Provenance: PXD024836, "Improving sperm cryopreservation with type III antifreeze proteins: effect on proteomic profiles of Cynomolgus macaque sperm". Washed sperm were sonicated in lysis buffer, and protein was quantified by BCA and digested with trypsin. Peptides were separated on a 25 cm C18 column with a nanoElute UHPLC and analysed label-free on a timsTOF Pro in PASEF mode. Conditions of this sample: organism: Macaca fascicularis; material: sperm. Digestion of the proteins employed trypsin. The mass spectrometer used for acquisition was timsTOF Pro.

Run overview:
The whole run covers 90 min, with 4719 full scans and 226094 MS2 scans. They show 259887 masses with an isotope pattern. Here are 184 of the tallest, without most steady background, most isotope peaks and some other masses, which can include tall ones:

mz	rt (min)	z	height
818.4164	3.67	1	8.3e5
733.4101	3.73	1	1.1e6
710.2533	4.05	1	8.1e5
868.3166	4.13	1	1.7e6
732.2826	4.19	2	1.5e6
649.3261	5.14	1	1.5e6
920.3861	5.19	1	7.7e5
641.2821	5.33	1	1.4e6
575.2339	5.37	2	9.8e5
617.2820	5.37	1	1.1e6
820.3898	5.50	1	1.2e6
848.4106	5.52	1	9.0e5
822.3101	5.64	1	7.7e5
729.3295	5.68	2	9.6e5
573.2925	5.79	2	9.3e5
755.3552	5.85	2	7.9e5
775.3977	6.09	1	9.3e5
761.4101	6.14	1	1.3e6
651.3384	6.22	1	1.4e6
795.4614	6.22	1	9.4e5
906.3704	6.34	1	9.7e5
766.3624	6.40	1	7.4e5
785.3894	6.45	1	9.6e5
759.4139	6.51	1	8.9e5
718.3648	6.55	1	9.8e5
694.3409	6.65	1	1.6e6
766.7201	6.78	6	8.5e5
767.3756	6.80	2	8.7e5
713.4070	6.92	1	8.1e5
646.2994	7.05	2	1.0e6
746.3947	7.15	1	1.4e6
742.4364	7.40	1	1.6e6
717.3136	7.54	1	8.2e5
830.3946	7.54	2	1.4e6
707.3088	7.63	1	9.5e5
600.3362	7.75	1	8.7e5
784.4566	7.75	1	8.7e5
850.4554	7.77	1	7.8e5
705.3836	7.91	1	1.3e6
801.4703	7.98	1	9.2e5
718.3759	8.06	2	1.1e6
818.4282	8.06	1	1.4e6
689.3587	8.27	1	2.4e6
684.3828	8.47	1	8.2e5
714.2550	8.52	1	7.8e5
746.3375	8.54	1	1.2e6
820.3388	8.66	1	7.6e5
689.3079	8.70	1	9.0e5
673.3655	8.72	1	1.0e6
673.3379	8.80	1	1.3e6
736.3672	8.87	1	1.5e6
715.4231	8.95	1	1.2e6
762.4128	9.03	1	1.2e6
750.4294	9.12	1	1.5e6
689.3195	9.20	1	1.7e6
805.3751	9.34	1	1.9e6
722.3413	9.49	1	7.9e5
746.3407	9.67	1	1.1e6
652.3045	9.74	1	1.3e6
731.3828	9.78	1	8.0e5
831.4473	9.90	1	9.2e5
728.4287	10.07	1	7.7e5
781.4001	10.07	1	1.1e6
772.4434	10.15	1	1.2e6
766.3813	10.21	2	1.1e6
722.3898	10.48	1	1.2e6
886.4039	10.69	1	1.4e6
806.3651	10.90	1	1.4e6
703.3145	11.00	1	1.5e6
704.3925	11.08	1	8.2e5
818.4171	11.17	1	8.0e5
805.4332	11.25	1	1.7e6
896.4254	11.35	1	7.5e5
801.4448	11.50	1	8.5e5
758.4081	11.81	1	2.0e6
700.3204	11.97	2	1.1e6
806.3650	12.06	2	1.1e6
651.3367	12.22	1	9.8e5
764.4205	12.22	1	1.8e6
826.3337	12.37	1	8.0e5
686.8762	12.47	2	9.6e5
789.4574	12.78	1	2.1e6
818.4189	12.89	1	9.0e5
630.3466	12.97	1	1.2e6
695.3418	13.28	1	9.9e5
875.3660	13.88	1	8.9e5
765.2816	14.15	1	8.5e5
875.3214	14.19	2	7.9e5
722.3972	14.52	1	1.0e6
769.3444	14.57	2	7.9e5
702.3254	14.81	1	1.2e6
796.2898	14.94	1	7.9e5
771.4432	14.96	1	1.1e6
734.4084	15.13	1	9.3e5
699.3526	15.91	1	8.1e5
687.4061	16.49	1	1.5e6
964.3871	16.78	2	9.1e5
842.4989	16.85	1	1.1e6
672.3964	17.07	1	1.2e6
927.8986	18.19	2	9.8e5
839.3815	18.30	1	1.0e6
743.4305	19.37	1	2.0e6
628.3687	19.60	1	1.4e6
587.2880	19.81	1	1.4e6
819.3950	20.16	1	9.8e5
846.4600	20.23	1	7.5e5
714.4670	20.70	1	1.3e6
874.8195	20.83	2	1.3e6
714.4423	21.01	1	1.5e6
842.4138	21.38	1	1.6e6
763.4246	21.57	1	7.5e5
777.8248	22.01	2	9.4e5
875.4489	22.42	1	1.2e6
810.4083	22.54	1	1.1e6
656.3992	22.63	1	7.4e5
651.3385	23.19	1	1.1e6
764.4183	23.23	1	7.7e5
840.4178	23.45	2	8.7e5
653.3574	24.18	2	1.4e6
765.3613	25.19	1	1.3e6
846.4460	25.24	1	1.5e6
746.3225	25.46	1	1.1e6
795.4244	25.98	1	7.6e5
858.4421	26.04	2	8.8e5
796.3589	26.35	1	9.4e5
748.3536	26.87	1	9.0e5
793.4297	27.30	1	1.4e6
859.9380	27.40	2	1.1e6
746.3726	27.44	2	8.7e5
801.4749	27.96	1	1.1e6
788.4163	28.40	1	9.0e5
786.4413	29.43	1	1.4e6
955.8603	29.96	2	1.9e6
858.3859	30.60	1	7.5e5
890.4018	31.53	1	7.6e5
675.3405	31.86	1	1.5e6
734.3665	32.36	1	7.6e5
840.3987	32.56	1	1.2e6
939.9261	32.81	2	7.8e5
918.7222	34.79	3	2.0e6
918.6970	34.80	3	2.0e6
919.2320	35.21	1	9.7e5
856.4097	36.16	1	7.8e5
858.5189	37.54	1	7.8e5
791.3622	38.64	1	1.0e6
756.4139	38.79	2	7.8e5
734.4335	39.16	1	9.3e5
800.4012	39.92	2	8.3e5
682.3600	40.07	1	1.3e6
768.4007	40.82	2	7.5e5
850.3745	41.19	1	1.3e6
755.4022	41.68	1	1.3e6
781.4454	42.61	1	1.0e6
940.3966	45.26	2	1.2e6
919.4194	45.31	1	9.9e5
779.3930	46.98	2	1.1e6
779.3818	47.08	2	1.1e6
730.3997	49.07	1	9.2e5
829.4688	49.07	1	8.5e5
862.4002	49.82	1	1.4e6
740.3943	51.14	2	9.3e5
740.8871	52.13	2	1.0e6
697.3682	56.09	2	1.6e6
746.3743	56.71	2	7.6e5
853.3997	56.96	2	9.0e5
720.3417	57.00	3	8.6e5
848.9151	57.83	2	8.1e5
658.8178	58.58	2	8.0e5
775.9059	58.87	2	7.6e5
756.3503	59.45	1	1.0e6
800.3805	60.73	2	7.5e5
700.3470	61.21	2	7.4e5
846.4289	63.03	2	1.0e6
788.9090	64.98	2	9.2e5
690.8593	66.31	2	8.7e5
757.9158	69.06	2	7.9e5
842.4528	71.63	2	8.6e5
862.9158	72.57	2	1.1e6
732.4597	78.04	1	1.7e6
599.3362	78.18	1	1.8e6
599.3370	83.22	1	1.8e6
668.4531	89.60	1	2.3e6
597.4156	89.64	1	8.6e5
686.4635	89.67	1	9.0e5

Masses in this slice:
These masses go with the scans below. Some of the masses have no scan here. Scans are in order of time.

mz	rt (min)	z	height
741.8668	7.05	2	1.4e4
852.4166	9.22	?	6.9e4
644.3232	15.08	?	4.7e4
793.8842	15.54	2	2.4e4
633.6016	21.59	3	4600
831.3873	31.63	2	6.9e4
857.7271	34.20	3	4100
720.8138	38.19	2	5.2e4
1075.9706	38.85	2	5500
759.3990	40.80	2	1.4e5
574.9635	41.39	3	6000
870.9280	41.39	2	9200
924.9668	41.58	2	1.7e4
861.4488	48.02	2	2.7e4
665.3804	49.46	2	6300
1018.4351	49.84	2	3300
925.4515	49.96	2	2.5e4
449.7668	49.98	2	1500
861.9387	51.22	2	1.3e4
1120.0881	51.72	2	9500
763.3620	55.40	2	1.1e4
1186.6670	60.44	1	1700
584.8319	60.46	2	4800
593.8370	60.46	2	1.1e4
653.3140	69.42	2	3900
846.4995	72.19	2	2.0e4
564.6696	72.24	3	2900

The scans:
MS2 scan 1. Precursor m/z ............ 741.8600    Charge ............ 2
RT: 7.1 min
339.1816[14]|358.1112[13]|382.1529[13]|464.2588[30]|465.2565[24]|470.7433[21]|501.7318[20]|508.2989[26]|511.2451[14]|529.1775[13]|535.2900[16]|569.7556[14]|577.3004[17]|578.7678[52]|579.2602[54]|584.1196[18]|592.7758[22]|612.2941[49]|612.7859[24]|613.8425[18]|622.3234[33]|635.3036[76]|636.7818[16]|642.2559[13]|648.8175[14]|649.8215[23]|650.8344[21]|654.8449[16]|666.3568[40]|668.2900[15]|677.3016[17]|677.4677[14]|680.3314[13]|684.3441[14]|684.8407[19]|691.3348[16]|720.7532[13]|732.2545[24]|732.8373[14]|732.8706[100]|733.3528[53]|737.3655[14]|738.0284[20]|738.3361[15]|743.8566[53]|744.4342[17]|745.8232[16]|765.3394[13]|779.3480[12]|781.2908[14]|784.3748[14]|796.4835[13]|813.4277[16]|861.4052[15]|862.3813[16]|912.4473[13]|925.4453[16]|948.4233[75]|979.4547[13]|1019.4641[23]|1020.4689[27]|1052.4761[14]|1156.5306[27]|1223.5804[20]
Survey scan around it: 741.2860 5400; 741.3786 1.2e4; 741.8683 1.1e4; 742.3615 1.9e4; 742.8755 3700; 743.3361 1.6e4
Annotated peaks:
ion	m/z
y8	861.41
y9 +S	948.42
y10 +A	1019.46
y11 +H	1156.53
y11^2+	578.77
y12^2+ +I	635.30
y13^2+ +V	684.84
b4	464.26
b5 +A	535.29
b6 +S	622.32
b7 +D	737.37
b10 +SVE	1052.48
y10-17^2+	501.73
y11-18^2+	569.76
precursor-18^2+	732.87
precursor-17^2+	733.35
y10 isotope	1020.47
Candidate: NVIHASDSVEGAQR
Assignment confidence: 99%

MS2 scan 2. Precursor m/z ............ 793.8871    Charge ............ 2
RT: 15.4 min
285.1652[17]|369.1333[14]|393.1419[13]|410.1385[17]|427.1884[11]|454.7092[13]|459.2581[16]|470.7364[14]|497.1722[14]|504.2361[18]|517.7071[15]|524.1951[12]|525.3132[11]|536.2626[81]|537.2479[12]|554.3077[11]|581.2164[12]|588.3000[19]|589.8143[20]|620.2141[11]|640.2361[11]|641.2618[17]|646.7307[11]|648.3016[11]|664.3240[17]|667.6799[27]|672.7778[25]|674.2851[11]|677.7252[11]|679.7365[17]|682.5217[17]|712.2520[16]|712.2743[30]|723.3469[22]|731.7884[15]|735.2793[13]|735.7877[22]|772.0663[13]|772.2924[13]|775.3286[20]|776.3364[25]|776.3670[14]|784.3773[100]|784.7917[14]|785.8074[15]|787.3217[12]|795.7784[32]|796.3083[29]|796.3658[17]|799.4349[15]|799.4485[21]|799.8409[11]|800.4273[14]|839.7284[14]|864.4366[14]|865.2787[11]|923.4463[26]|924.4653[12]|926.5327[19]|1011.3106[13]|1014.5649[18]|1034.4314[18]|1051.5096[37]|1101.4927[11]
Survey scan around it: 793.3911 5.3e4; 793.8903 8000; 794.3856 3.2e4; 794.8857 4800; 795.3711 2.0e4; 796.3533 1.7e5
Annotated peaks:
ion	m/z
y4	536.26
y5 +Q	664.32
y7 +SI	864.44
b2 +QR	285.17
b6	723.35
b8 +SI	923.45
b9 +Q	1051.51
Candidate: QRPPEDSIQPYEK
Assignment confidence: 55%
Runners-up: something else, 45%

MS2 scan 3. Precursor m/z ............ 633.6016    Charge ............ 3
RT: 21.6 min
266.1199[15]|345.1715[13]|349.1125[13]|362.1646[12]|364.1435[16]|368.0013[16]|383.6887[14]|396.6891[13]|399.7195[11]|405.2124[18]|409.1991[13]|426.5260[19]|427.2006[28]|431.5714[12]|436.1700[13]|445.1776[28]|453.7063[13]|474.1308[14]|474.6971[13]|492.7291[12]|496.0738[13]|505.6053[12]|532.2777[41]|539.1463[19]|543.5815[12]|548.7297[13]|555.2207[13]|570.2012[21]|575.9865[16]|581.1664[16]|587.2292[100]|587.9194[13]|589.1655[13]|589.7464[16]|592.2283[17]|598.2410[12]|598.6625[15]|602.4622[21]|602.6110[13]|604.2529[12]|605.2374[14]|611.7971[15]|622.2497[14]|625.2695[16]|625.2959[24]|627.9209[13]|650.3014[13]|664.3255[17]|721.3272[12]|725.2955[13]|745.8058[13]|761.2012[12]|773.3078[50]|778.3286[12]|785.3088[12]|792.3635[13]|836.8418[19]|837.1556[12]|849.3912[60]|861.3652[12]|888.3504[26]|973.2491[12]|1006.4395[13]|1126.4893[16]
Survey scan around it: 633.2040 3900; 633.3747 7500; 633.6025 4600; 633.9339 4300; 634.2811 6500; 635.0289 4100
Annotated peaks:
ion	m/z
y3 +HDR	427.20
y4 +C[+57.0215]	587.23
y5 +W	773.31
b5	532.28
b7 +ME	792.36
b7^2+	396.69
b8 +G	849.39
b10 +YN	1126.49
y4-17	570.20
y13-18^2+	836.84
precursor-17^3+	627.92
Candidate: AHQ[-17.0265]LVMEGYNWC[+57.0215]HDR
Assignment confidence: 35%
Runners-up: something else, 65%

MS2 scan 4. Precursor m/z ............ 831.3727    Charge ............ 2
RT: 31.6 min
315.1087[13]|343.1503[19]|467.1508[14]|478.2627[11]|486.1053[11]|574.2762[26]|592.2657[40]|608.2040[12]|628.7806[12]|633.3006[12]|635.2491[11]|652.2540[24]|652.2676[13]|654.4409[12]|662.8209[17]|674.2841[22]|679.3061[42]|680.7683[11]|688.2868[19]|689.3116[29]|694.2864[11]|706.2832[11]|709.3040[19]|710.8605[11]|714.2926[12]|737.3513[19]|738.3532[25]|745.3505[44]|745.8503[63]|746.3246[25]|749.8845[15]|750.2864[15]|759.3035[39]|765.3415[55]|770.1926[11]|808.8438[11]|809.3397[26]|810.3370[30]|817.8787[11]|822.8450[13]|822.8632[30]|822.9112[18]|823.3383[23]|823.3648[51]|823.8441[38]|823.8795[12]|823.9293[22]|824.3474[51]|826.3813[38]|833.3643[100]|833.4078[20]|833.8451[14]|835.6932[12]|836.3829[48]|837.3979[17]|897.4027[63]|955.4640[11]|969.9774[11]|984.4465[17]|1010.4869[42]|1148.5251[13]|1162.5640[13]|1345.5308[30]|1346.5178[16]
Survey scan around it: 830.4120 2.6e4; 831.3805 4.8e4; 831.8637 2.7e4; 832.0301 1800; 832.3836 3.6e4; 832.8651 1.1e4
Annotated peaks:
ion	m/z
y5	592.27
y6 +S	679.31
y7 +F	826.38
y8 +A	897.40
y9 +L	1010.49
y10^2+ +H	574.28
y14^2+	745.35
b7	652.27
b8 +L	765.34
b9 +A	836.38
b13	1345.53
y7-17	809.34
a8	737.35
precursor-17^2+	822.86
y14^2+ isotope	745.85
precursor-17^2+ isotope	823.36
Candidate: GDLGGDHLAFSC[+57.0215]DVAK
Assignment confidence: 99%

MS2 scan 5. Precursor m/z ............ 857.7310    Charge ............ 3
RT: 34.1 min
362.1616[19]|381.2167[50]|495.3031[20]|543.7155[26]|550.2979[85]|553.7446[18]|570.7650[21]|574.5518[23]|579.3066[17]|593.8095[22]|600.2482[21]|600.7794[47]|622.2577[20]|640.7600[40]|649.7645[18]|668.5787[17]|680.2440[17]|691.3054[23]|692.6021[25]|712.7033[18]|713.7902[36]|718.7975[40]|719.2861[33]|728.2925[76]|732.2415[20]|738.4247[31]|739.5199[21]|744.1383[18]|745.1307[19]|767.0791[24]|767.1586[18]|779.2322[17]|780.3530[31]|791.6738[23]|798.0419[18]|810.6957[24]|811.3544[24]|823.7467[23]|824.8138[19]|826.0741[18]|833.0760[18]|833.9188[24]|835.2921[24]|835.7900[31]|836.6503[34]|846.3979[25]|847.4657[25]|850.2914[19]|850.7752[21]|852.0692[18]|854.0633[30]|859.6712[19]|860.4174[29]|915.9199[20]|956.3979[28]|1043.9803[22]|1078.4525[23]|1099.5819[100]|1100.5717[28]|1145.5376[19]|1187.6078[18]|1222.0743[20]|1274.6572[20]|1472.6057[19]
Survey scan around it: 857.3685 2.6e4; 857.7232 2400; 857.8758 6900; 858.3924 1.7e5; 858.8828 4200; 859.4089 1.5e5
Annotated peaks:
ion	m/z
y3 +PHK	381.22
y6 +IML	738.42
y9 +PYT	1099.58
y9^2+	550.30
y10^2+ +S	593.81
y17^2+	1043.98
b7	780.35
b11^2+	649.76
b13 +SS	1472.61
b11-98^2+	600.78
b11-18^2+	640.76
b13-17^2+	728.29
precursor-17^3+	852.07
Candidate: LAQTAS[+79.9663]KEC[+57.0215]QTSSPYTIMLPHK
Assignment confidence: 20%
Runners-up: LAQT[+79.9663]ASKEC[+57.0215]QTSSPYTIMLPHK, 20%; LAQTASKEC[+57.0215]QT[+79.9663]SSPYTIMLPHK, 5%; something else, 55%
These differ only in where the modification sits.

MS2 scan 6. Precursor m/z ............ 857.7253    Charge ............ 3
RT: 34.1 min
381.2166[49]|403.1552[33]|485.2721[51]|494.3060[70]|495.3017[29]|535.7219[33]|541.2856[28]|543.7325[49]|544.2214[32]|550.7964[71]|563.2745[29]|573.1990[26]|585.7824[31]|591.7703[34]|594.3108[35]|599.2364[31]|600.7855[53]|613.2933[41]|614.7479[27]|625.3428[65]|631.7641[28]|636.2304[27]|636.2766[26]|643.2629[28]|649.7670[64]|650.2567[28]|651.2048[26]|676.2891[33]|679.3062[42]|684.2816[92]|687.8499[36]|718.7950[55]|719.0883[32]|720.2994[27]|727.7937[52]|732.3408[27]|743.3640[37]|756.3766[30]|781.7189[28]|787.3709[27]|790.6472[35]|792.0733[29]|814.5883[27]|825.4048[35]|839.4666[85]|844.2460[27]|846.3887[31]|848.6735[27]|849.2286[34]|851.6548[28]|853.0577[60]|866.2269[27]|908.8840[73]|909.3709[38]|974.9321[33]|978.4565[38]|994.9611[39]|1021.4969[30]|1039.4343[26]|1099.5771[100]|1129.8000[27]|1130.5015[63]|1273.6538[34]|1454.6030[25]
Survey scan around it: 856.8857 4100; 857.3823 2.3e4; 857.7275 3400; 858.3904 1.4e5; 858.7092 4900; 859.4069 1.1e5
Annotated peaks:
ion	m/z
y3 +PHK	381.22
y4 +L	494.31
y5 +M	625.34
y7 +TI	839.47
y9 +PY	1099.58
y11 +SS	1273.65
y12^2+ +T	687.85
b5	485.27
b10^2+	599.24
b11^2+ +T	649.77
b18^2+	1039.43
y9-18^2+	541.29
y13-17^2+	743.36
y17-98^2+	994.96
b11-98^2+	600.79
b12-18^2+	684.28
b13-18	1454.60
b13-18^2+	727.79
b16-17^2+	908.88
Candidate: LAQTAS[+79.9663]KEC[+57.0215]QTSSPYTIMLPHK
Assignment confidence: 60%
Runners-up: LAQT[+79.9663]ASKEC[+57.0215]QTSSPYTIMLPHK, 10%; something else, 30%
These differ only in where the modification sits.

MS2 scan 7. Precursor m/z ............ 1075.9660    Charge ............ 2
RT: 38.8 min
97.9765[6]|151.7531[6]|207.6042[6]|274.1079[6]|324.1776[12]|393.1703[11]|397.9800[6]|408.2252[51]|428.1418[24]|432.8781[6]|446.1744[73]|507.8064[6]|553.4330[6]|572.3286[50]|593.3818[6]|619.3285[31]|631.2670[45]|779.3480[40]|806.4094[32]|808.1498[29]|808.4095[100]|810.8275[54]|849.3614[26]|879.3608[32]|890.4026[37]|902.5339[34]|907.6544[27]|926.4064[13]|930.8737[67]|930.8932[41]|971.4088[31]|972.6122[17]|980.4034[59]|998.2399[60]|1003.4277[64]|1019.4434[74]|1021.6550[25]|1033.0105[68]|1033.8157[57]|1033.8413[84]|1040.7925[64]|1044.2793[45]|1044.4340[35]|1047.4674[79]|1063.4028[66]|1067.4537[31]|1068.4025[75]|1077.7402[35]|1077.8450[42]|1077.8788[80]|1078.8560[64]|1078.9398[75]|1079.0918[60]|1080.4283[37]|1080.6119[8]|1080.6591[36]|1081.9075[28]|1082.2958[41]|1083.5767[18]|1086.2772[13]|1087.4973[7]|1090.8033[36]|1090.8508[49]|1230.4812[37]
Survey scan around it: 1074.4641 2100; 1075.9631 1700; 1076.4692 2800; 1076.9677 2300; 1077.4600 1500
Annotated peaks:
ion	m/z
y3 +NFK	408.23
y7	806.41
b3 +RC[+57.0215]E	446.17
b6 +SFV	779.35
b7 +F	926.41
b10 +SGC[+57.0215]	1230.48
precursor-17^2+	1067.45
Candidate: RC[+57.0215]ESFVFSGC[+57.0215]DGNLNNFK
Assignment confidence: 90%

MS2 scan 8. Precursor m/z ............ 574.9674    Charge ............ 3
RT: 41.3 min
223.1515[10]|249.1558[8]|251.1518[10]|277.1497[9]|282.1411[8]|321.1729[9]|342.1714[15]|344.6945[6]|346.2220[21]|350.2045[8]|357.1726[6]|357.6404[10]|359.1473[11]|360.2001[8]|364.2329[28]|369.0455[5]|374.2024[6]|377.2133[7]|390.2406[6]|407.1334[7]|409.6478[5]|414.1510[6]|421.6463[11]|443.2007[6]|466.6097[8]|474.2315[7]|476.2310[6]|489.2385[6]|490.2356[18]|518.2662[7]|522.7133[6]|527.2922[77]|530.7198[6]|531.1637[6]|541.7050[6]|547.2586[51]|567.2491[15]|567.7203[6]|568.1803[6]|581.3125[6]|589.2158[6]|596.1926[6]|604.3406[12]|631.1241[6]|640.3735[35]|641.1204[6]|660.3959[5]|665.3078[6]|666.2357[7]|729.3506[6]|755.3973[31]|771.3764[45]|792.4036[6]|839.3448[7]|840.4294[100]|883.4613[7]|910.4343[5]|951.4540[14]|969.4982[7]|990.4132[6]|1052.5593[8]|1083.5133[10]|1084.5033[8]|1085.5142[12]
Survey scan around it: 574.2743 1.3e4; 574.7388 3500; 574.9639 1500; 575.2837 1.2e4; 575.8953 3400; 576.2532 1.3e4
Annotated peaks:
ion	m/z
y4	490.24
y5 +G	547.26
y8 +PT[-18.0106]L	840.43
y10 +DQ	1083.51
b2 +HI	251.15
b3 +I	364.23
b4 +Y	527.29
b5 +I	640.37
b6 +D	755.40
b7 +Q	883.46
y3-17	342.17
y9-17	951.45
y9-17^2+	476.23
b3-18	346.22
a2	223.15
int IY-28	249.16
int IY	277.15
int IDQ	357.17
Candidate: HIIYIDQPT[-18.0106]LGMPSR
Assignment confidence: 85%
Runners-up: something else, 15%

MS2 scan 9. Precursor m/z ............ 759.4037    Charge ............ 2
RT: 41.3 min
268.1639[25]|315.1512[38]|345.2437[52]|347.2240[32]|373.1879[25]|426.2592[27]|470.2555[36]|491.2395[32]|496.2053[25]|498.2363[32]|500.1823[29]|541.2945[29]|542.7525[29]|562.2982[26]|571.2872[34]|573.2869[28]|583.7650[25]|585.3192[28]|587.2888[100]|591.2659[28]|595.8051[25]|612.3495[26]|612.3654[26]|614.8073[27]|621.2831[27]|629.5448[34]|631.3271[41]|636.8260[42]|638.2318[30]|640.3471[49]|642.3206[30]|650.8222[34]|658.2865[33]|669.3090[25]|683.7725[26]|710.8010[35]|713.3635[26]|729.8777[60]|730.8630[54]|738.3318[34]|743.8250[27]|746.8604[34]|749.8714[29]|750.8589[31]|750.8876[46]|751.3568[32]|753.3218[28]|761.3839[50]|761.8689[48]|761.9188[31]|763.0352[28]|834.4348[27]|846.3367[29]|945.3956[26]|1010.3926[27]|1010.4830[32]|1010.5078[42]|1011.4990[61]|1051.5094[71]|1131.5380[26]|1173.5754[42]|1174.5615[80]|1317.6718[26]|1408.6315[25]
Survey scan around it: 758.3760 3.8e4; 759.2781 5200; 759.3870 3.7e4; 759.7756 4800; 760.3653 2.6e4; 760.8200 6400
Annotated peaks: none
Candidate: unassigned

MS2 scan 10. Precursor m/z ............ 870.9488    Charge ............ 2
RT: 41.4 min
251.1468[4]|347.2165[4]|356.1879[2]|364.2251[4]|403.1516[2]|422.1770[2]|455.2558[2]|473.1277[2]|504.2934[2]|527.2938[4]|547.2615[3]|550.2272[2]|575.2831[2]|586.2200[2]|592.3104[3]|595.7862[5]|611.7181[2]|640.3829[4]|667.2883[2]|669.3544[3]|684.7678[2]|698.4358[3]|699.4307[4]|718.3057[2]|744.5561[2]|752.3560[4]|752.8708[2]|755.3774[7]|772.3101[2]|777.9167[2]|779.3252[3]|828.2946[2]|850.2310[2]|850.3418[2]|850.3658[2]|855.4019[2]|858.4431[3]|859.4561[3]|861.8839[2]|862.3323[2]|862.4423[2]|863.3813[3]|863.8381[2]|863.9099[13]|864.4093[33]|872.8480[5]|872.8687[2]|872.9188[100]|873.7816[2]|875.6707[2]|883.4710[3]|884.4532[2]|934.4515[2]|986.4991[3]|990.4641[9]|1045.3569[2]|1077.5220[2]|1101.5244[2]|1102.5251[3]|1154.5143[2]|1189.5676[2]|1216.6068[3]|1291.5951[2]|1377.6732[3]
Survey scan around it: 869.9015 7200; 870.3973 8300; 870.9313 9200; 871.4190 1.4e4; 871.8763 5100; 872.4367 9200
Compared with scan 8, this peptide measures about 18.00 Da heavier. Recurring here: scan 8's b2, b4, b5, b7 and y5. Shifted by that mass: scan 8's y8 to 858.44, y10 to 1101.52.
Annotated peaks:
ion	m/z
y5	547.26
y8 +PTL	858.44
y9 +Q	986.50
y10 +D	1101.52
y12 +YI	1377.67
b2 +HI	251.15
b4 +IY	527.29
b5 +I	640.38
b7 +DQ	883.47
precursor-17^2+	862.44
y10 isotope	1102.53
Candidate: HIIYIDQPTLGMPSR
Assignment confidence: 90%

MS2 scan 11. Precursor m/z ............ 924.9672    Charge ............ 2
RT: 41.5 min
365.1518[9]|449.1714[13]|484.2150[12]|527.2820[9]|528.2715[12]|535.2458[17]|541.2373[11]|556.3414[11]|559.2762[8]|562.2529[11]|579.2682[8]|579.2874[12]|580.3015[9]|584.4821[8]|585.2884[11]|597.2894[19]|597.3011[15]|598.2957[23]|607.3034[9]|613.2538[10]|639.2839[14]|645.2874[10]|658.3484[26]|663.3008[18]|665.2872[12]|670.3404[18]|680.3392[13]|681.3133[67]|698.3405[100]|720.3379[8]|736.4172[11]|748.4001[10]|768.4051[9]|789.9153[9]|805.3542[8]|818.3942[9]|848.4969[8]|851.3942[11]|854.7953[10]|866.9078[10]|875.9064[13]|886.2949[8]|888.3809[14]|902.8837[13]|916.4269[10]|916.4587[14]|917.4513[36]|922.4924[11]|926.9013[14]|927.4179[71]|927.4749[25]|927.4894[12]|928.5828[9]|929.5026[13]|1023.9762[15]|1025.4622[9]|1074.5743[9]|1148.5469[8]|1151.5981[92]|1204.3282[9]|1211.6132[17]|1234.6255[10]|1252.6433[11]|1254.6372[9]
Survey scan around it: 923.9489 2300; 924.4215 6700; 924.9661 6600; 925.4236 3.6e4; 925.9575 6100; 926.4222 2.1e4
Annotated peaks:
ion	m/z
y5	658.35
y10	1151.60
y11 +T	1252.64
b5	484.22
b6 +L	597.30
b7 +T	698.34
y11-18	1234.63
b4-18	365.15
b6-18	579.29
b7-17	681.31
precursor-17^2+	916.46
Candidate: NGPNTLTPPPTTPEWVK
Assignment confidence: 90%

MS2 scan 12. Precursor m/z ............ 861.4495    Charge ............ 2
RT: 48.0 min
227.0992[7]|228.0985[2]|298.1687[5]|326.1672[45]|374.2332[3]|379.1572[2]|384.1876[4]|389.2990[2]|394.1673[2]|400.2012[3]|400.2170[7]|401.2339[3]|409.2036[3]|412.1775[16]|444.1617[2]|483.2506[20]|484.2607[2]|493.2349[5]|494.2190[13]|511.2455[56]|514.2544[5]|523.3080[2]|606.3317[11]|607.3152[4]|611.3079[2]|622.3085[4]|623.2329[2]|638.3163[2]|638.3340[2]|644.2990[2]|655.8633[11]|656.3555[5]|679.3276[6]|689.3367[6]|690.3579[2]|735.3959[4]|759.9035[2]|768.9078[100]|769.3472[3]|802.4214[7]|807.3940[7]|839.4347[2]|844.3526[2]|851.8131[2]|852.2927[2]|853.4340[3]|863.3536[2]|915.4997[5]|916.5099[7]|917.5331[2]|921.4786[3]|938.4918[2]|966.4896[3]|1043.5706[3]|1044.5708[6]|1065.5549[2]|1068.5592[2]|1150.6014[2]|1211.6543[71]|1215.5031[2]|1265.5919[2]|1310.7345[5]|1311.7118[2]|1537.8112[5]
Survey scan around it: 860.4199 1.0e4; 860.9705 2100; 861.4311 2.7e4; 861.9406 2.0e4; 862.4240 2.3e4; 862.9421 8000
Annotated peaks:
ion	m/z
y4	374.23
y7 +DAE	689.34
y8 +L	802.42
y9 +L	915.50
y10 +Q	1043.57
y12 +PA	1211.65
y12^2+	606.33
y13 +V	1310.73
y13^2+	655.86
y15^2+ +PE	768.91
b4	412.18
b5 +V	511.25
b7 +PA	679.33
b8 +Q	807.39
y15-18^2+	759.90
b4-18	394.17
b5-18	493.23
b5-17	494.22
a5	483.25
int PE	227.10
int PEV	326.17
int PEVPAQ	622.31
Candidate: GQPEVPAQLLDAEGAVK
Assignment confidence: 99%

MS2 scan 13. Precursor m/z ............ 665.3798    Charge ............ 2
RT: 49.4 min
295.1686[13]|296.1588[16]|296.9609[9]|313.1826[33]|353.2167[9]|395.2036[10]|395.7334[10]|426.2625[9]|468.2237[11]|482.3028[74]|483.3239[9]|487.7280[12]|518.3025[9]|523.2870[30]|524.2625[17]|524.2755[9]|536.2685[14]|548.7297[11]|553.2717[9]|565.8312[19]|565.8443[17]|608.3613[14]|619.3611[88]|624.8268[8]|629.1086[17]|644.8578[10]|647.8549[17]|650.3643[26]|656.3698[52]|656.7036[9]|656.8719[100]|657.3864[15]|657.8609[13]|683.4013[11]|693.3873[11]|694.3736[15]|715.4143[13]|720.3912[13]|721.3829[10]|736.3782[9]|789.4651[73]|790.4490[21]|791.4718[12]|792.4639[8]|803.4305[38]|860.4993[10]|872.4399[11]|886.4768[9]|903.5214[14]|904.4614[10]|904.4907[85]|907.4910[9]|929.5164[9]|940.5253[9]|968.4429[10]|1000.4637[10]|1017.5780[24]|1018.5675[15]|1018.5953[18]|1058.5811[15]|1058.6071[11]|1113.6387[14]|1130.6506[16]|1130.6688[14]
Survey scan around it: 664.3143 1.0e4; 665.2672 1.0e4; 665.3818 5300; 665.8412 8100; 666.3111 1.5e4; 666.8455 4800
Annotated peaks:
ion	m/z
y4	482.30
y5 +H	619.36
y7 +GL	789.47
y8 +D	904.49
y9 +L	1017.58
y10 +L	1130.67
y10^2+	565.83
b3 +QAL	313.18
b4 +L	426.26
b10	1058.58
y6-17	715.41
y8-18	886.48
y10-17	1113.64
b3-17	296.16
b5-18	523.29
b5-17	524.26
b7-18	693.39
b7-17	694.37
precursor-18^2+	656.37
precursor-17^2+	656.87
Candidate: QALLDGLHPLPR
Assignment confidence: 99%

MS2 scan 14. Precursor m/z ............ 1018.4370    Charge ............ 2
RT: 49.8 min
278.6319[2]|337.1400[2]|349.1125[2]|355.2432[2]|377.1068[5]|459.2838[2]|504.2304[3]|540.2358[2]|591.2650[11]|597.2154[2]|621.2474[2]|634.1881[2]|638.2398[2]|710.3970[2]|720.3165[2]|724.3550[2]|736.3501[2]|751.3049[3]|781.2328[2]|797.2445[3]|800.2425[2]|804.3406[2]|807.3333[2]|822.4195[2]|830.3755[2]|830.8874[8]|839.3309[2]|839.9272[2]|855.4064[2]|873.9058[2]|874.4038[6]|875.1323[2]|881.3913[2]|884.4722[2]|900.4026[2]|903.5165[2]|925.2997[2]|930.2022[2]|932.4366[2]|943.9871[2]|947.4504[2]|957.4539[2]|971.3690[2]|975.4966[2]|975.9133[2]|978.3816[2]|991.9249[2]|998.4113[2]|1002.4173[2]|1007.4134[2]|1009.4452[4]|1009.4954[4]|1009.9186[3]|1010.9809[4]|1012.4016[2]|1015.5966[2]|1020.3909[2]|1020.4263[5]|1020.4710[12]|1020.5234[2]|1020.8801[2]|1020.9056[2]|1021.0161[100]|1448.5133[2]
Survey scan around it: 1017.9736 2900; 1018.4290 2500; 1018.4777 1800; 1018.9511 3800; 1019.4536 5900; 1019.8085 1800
Annotated peaks:
ion	m/z
y4	459.28
y13^2+	830.38
y14^2+ +S	873.91
b3 +C[+57.0215]ES	377.11
b5 +PC[+57.0215]	634.19
b6 +Y	797.24
b7 +Q	925.30
a3	349.11
precursor-17^2+	1009.92
Candidate: C[+57.0215]ESPC[+57.0215]YQFQEFTVNVK
Assignment confidence: 90%

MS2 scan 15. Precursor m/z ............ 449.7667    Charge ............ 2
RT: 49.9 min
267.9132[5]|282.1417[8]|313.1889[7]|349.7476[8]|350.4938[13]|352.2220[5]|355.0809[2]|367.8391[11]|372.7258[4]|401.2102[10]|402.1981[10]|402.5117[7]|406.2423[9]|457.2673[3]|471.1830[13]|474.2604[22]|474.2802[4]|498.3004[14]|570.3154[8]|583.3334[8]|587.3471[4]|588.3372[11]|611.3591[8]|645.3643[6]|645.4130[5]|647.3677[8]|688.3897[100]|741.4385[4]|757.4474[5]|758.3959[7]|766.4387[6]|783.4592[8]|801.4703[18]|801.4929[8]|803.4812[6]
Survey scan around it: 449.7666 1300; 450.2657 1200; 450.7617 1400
Annotated peaks:
ion	m/z
y4	474.26
y5 +L	587.35
y6 +T	688.39
y7 +L	801.49
y5-17	570.32
y7-18	783.46
int LTLE	457.27
Candidate: PLTLEGIR
Assignment confidence: 98%

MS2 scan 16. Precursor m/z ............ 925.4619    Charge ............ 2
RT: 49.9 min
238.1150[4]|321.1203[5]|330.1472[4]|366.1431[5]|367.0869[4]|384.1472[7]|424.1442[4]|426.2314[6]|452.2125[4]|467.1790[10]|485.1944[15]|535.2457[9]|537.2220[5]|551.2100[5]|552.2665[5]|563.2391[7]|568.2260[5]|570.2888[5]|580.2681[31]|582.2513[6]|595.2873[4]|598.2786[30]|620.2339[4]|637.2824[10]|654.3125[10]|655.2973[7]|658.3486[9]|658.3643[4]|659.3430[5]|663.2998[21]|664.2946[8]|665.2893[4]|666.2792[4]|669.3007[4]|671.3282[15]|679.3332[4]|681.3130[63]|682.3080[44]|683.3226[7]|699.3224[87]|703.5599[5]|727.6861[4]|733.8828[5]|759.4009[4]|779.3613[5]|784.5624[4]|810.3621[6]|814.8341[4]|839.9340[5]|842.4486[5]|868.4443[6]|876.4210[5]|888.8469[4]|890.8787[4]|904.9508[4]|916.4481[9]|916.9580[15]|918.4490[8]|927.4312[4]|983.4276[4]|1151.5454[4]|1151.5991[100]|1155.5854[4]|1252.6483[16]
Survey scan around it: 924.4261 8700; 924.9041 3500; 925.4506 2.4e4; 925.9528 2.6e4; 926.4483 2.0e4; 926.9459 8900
Against scan 11, this peptide measures about 0.99 Da heavier. The peaks in common include that scan's y5, y10 and y11. Shifted by that mass: scan 11's b5 to 485.19, b6 to 598.28, b7 to 699.32.
Annotated peaks:
ion	m/z
y5	658.35
y6 +T	759.40
y10	1151.60
y11 +T	1252.65
y13^2+ +TL	733.88
y15^2+ +PN[+0.9840]	839.93
y16^2+ +G	868.44
b4	384.15
b5 +T	485.19
b6 +L	598.28
b7 +T	699.32
y7-18	842.45
b4-18	366.14
b5-18	467.18
b6-18	580.27
b7-18	681.31
b7-17	682.31
b8-17	779.36
a7	671.33
precursor-18^2+	916.45
precursor-17^2+	916.96
Candidate: NGPN[+0.9840]TLTPPPTTPEWVK
Assignment confidence: 50%
Runners-up: N[+0.9840]GPNTLTPPPTTPEWVK, 35%; something else, 15%
These differ only in where the modification sits.

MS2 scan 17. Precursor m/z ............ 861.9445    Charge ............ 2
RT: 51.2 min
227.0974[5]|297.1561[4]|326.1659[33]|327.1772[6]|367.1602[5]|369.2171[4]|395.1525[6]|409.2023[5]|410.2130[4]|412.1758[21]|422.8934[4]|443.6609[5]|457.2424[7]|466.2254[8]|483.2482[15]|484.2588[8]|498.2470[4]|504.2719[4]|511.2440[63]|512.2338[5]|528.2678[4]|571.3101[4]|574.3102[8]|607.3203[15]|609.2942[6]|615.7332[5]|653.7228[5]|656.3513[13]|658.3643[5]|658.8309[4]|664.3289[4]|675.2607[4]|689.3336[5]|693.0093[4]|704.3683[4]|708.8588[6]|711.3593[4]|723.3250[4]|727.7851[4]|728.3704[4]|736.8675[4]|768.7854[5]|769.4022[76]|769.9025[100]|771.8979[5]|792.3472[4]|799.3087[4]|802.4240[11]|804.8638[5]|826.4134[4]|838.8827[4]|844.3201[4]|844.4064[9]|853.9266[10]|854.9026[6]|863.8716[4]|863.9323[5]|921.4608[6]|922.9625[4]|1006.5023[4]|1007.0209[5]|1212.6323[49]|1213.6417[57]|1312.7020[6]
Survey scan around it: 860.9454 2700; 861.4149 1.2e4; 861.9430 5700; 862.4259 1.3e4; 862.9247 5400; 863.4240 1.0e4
Annotated peaks:
ion	m/z
y6	574.31
y7 +D	689.33
y8 +L	802.42
y12	1212.63
y13^2+ +V	656.35
y15^2+ +PE	769.40
b4	412.18
b5 +V	511.24
b9	921.46
b4-17	395.15
a5	483.25
int PEV	326.17
y15^2+ isotope	769.90
y12 isotope	1213.64
Candidate: GQPEVPAQ[+0.9840]LLDAEGAVK
Assignment confidence: 45%
Runners-up: something else, 55%

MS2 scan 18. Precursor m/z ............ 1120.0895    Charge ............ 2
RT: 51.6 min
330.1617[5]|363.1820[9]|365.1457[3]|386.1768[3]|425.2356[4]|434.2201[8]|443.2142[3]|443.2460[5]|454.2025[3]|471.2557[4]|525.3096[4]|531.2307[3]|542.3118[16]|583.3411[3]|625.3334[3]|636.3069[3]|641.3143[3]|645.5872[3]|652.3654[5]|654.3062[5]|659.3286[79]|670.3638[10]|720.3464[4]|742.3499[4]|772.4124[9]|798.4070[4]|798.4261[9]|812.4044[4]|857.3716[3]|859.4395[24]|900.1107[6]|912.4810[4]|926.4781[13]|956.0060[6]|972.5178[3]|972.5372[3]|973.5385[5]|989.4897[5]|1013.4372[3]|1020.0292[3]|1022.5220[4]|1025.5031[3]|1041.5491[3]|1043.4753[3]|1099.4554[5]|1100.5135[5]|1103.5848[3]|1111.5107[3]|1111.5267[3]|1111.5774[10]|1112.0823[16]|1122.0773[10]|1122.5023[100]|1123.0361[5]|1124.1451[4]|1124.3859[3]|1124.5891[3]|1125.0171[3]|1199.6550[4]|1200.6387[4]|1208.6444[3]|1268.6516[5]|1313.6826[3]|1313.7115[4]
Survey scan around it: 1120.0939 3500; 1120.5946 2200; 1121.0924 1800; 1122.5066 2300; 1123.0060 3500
Annotated peaks:
ion	m/z
y3 +TDK	363.18
y4 +A	434.22
y6 +PQ	659.33
y7 +L	772.41
y8 +S	859.44
y9 +L	972.54
y11 +VQ	1199.66
y12 +N	1313.71
y18^2+	1020.03
b3 +SIE	330.16
b4 +L	443.25
b5 +V	542.31
b6 +Q	670.36
b7 +Q	798.43
b8 +Q	926.48
y6-18	641.31
b4-18	425.24
b6-18	652.37
b9-18	1022.52
precursor-17^2+	1111.58
precursor-17^2+ isotope	1112.08
Candidate: SIELVQQQNVQLSLPQATDK
Assignment confidence: 99%

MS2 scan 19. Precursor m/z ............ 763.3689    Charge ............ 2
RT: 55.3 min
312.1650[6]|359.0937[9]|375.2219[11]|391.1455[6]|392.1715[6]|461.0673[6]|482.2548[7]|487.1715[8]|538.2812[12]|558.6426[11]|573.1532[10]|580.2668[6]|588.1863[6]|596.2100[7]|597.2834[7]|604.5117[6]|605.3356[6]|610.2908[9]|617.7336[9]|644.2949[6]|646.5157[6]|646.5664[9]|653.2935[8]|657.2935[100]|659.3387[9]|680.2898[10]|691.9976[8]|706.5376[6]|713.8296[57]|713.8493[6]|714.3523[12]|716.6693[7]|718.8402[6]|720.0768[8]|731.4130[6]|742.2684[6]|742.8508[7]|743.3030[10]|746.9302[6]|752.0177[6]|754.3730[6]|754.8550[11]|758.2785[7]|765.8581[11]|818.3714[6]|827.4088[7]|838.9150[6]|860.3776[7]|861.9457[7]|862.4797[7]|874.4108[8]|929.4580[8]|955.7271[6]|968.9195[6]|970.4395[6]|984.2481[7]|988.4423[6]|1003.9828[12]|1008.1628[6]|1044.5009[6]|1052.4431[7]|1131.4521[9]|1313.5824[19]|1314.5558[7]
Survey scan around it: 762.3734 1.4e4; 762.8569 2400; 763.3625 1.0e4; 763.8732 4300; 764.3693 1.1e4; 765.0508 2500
Annotated peaks:
ion	m/z
y3 +IDK	375.22
y4 +Y	538.28
y7 +LYD	929.46
y11	1313.58
y11^2+	657.29
y12^2+ +L	713.83
b5	482.25
b6 +D	597.28
b9-18	970.44
precursor-18^2+	754.37
precursor-17^2+	754.86
Candidate: VLGT[-18.0106]EDLYDYIDK
Assignment confidence: 50%
Runners-up: VLGTE[-18.0106]DLYDYIDK, 25%; VLGTED[-18.0106]LYDYIDK, 10%
These differ only in where the modification sits.

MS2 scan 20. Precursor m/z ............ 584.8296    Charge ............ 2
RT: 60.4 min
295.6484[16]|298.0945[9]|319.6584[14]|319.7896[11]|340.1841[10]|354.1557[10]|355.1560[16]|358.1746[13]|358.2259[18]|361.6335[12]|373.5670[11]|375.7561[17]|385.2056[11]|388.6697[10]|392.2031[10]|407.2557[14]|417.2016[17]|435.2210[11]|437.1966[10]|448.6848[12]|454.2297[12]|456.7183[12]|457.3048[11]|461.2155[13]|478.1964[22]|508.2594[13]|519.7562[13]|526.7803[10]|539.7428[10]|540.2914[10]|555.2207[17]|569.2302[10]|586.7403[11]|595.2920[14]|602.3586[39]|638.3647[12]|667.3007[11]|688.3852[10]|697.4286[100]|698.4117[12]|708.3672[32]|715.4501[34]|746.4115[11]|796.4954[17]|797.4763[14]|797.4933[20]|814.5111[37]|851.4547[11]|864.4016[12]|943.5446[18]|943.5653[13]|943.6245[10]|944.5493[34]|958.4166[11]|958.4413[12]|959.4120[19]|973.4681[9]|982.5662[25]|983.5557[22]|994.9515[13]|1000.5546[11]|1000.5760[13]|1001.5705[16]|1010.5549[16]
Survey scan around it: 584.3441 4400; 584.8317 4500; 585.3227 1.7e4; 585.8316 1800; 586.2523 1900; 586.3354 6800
Annotated peaks:
ion	m/z
y5	602.36
y6 +L	715.45
y6^2+	358.23
y7 +V	814.51
y8 +E	943.57
y9 +G	1000.58
b4	355.16
b5 +V	454.23
y6-18	697.43
y6-17	698.41
y7-18	796.50
y7-17	797.49
y9-18	982.57
y9-17	983.56
int VGEV	385.21
y9 isotope	1001.57
Candidate: S[-18.0106]VGEVLQSVLR
Assignment confidence: 80%
Runners-up: SVGE[-18.0106]VLQSVLR, 5%; something else, 15%
These differ only in where the modification sits.

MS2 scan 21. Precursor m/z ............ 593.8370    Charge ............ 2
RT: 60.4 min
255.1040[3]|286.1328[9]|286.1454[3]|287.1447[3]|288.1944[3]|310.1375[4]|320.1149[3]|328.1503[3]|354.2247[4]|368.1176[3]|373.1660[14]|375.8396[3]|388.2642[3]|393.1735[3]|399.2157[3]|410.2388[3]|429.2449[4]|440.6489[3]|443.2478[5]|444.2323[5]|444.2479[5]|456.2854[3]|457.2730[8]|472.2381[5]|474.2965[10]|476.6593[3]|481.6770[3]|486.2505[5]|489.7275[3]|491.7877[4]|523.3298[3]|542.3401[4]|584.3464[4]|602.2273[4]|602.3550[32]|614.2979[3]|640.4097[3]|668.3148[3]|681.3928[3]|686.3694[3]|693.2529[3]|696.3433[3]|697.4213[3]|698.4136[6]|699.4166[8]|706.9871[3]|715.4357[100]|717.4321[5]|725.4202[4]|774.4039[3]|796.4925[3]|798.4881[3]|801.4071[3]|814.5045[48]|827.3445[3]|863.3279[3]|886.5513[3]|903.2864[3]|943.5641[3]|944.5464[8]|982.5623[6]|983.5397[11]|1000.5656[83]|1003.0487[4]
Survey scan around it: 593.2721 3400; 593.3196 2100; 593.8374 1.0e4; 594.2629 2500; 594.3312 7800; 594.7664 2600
Annotated peaks:
ion	m/z
y4	474.30
y5 +Q	602.36
y6 +L	715.44
y7 +V	814.50
y9 +GE	1000.57
b4	373.17
b5 +V	472.24
y4-18	456.29
y4-17	457.27
y5-18	584.35
y6-18	697.42
y6-17	698.41
y7-18	796.49
y9-18	982.56
y9-17	983.54
y9-18^2+	491.79
b7-17	696.34
int GEVL	399.22
Candidate: SVGEVLQSVLR
Assignment confidence: 99%

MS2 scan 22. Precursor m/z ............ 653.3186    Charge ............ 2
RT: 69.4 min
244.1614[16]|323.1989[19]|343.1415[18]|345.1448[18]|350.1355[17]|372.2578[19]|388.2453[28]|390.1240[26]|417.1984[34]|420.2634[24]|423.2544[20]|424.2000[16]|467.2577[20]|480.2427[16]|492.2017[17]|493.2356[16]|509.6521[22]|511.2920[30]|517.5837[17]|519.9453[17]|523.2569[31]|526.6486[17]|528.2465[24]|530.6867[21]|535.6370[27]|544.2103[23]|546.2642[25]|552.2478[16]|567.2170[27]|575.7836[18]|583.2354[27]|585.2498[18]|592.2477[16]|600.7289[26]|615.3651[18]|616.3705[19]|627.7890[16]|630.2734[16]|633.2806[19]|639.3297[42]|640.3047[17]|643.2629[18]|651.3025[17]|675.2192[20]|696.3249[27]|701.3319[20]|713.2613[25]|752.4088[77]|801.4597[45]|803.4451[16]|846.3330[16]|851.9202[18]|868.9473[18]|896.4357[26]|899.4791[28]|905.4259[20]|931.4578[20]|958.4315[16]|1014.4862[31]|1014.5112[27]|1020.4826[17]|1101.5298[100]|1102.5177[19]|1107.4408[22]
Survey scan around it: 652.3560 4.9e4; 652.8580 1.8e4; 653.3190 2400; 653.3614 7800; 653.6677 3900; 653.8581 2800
Annotated peaks:
ion	m/z
y3 +YIK	423.25
y5 +ES	639.33
y6 +L	752.41
y7 +F	899.48
y8 +D	1014.51
y9 +S	1101.53
Candidate: GFSDFLESYIK
Assignment confidence: 99%

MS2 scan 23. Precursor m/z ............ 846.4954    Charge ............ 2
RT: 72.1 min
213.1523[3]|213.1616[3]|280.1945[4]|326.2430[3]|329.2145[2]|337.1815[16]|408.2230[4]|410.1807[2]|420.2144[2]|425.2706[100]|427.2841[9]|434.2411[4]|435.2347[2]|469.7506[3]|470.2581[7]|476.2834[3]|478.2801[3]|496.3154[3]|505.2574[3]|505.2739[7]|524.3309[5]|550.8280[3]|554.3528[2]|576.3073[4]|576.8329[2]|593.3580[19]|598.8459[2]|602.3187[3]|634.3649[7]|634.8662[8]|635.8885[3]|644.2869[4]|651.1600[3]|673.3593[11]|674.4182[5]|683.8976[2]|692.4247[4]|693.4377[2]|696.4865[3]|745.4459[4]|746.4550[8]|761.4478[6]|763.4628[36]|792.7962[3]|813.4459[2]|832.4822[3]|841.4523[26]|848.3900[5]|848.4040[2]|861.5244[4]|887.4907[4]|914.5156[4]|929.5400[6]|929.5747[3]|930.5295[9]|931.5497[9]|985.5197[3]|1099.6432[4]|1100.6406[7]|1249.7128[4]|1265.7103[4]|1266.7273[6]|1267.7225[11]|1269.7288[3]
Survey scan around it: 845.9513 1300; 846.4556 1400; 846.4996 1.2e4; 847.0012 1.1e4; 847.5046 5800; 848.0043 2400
Annotated peaks:
ion	m/z
y4	425.27
y6 +PA	593.36
y8 +PA	761.45
y9 +A	832.48
y10 +P	929.54
y14	1265.71
b3 +LVL	326.24
b4 +T	427.28
b5 +P	524.33
b7 +PA	692.42
b8 +A	763.46
b10 +PA	931.55
b12 +PA	1099.64
b14 +PA	1267.72
b7-18	674.42
b8-18	745.45
b14-18	1249.71
int PPAA	337.18
int PAPPL	476.28
int PPAAPA	505.27
Candidate: LVLTPPAAPAPAPAPPLV
Assignment confidence: 99%

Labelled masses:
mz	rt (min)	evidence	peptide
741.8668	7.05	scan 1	NVIHASDSVEGAQR
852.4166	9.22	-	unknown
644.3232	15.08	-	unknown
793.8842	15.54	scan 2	QRPPEDSIQPYEK (uncertain)
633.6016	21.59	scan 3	AHQ[-17.0265]LVMEGYNWC[+57.0215]HDR (only a guess)
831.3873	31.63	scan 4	GDLGGDHLAFSC[+57.0215]DVAK
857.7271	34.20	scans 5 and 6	LAQTAS[+79.9663]KEC[+57.0215]QTSSPYTIMLPHK (uncertain)
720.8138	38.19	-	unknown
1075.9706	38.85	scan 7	RC[+57.0215]ESFVFSGC[+57.0215]DGNLNNFK
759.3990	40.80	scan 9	unknown
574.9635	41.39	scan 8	HIIYIDQPT[-18.0106]LGMPSR
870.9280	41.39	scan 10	HIIYIDQPTLGMPSR
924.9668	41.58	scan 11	NGPNTLTPPPTTPEWVK
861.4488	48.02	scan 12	GQPEVPAQLLDAEGAVK
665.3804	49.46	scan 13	QALLDGLHPLPR
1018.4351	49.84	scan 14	C[+57.0215]ESPC[+57.0215]YQFQEFTVNVK
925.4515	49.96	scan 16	NGPN[+0.9840]TLTPPPTTPEWVK (site uncertain)
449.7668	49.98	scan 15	PLTLEGIR
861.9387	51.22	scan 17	GQPEVPAQ[+0.9840]LLDAEGAVK (only a guess)
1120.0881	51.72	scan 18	SIELVQQQNVQLSLPQATDK
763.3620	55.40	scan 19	VLGT[-18.0106]EDLYDYIDK (site uncertain)
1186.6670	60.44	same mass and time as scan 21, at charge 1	SVGEVLQSVLR
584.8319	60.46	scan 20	S[-18.0106]VGEVLQSVLR (site uncertain)
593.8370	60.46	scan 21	SVGEVLQSVLR
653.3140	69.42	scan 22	GFSDFLESYIK
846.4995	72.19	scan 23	LVLTPPAAPAPAPAPPLV
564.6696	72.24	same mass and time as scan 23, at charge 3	LVLTPPAAPAPAPAPPLV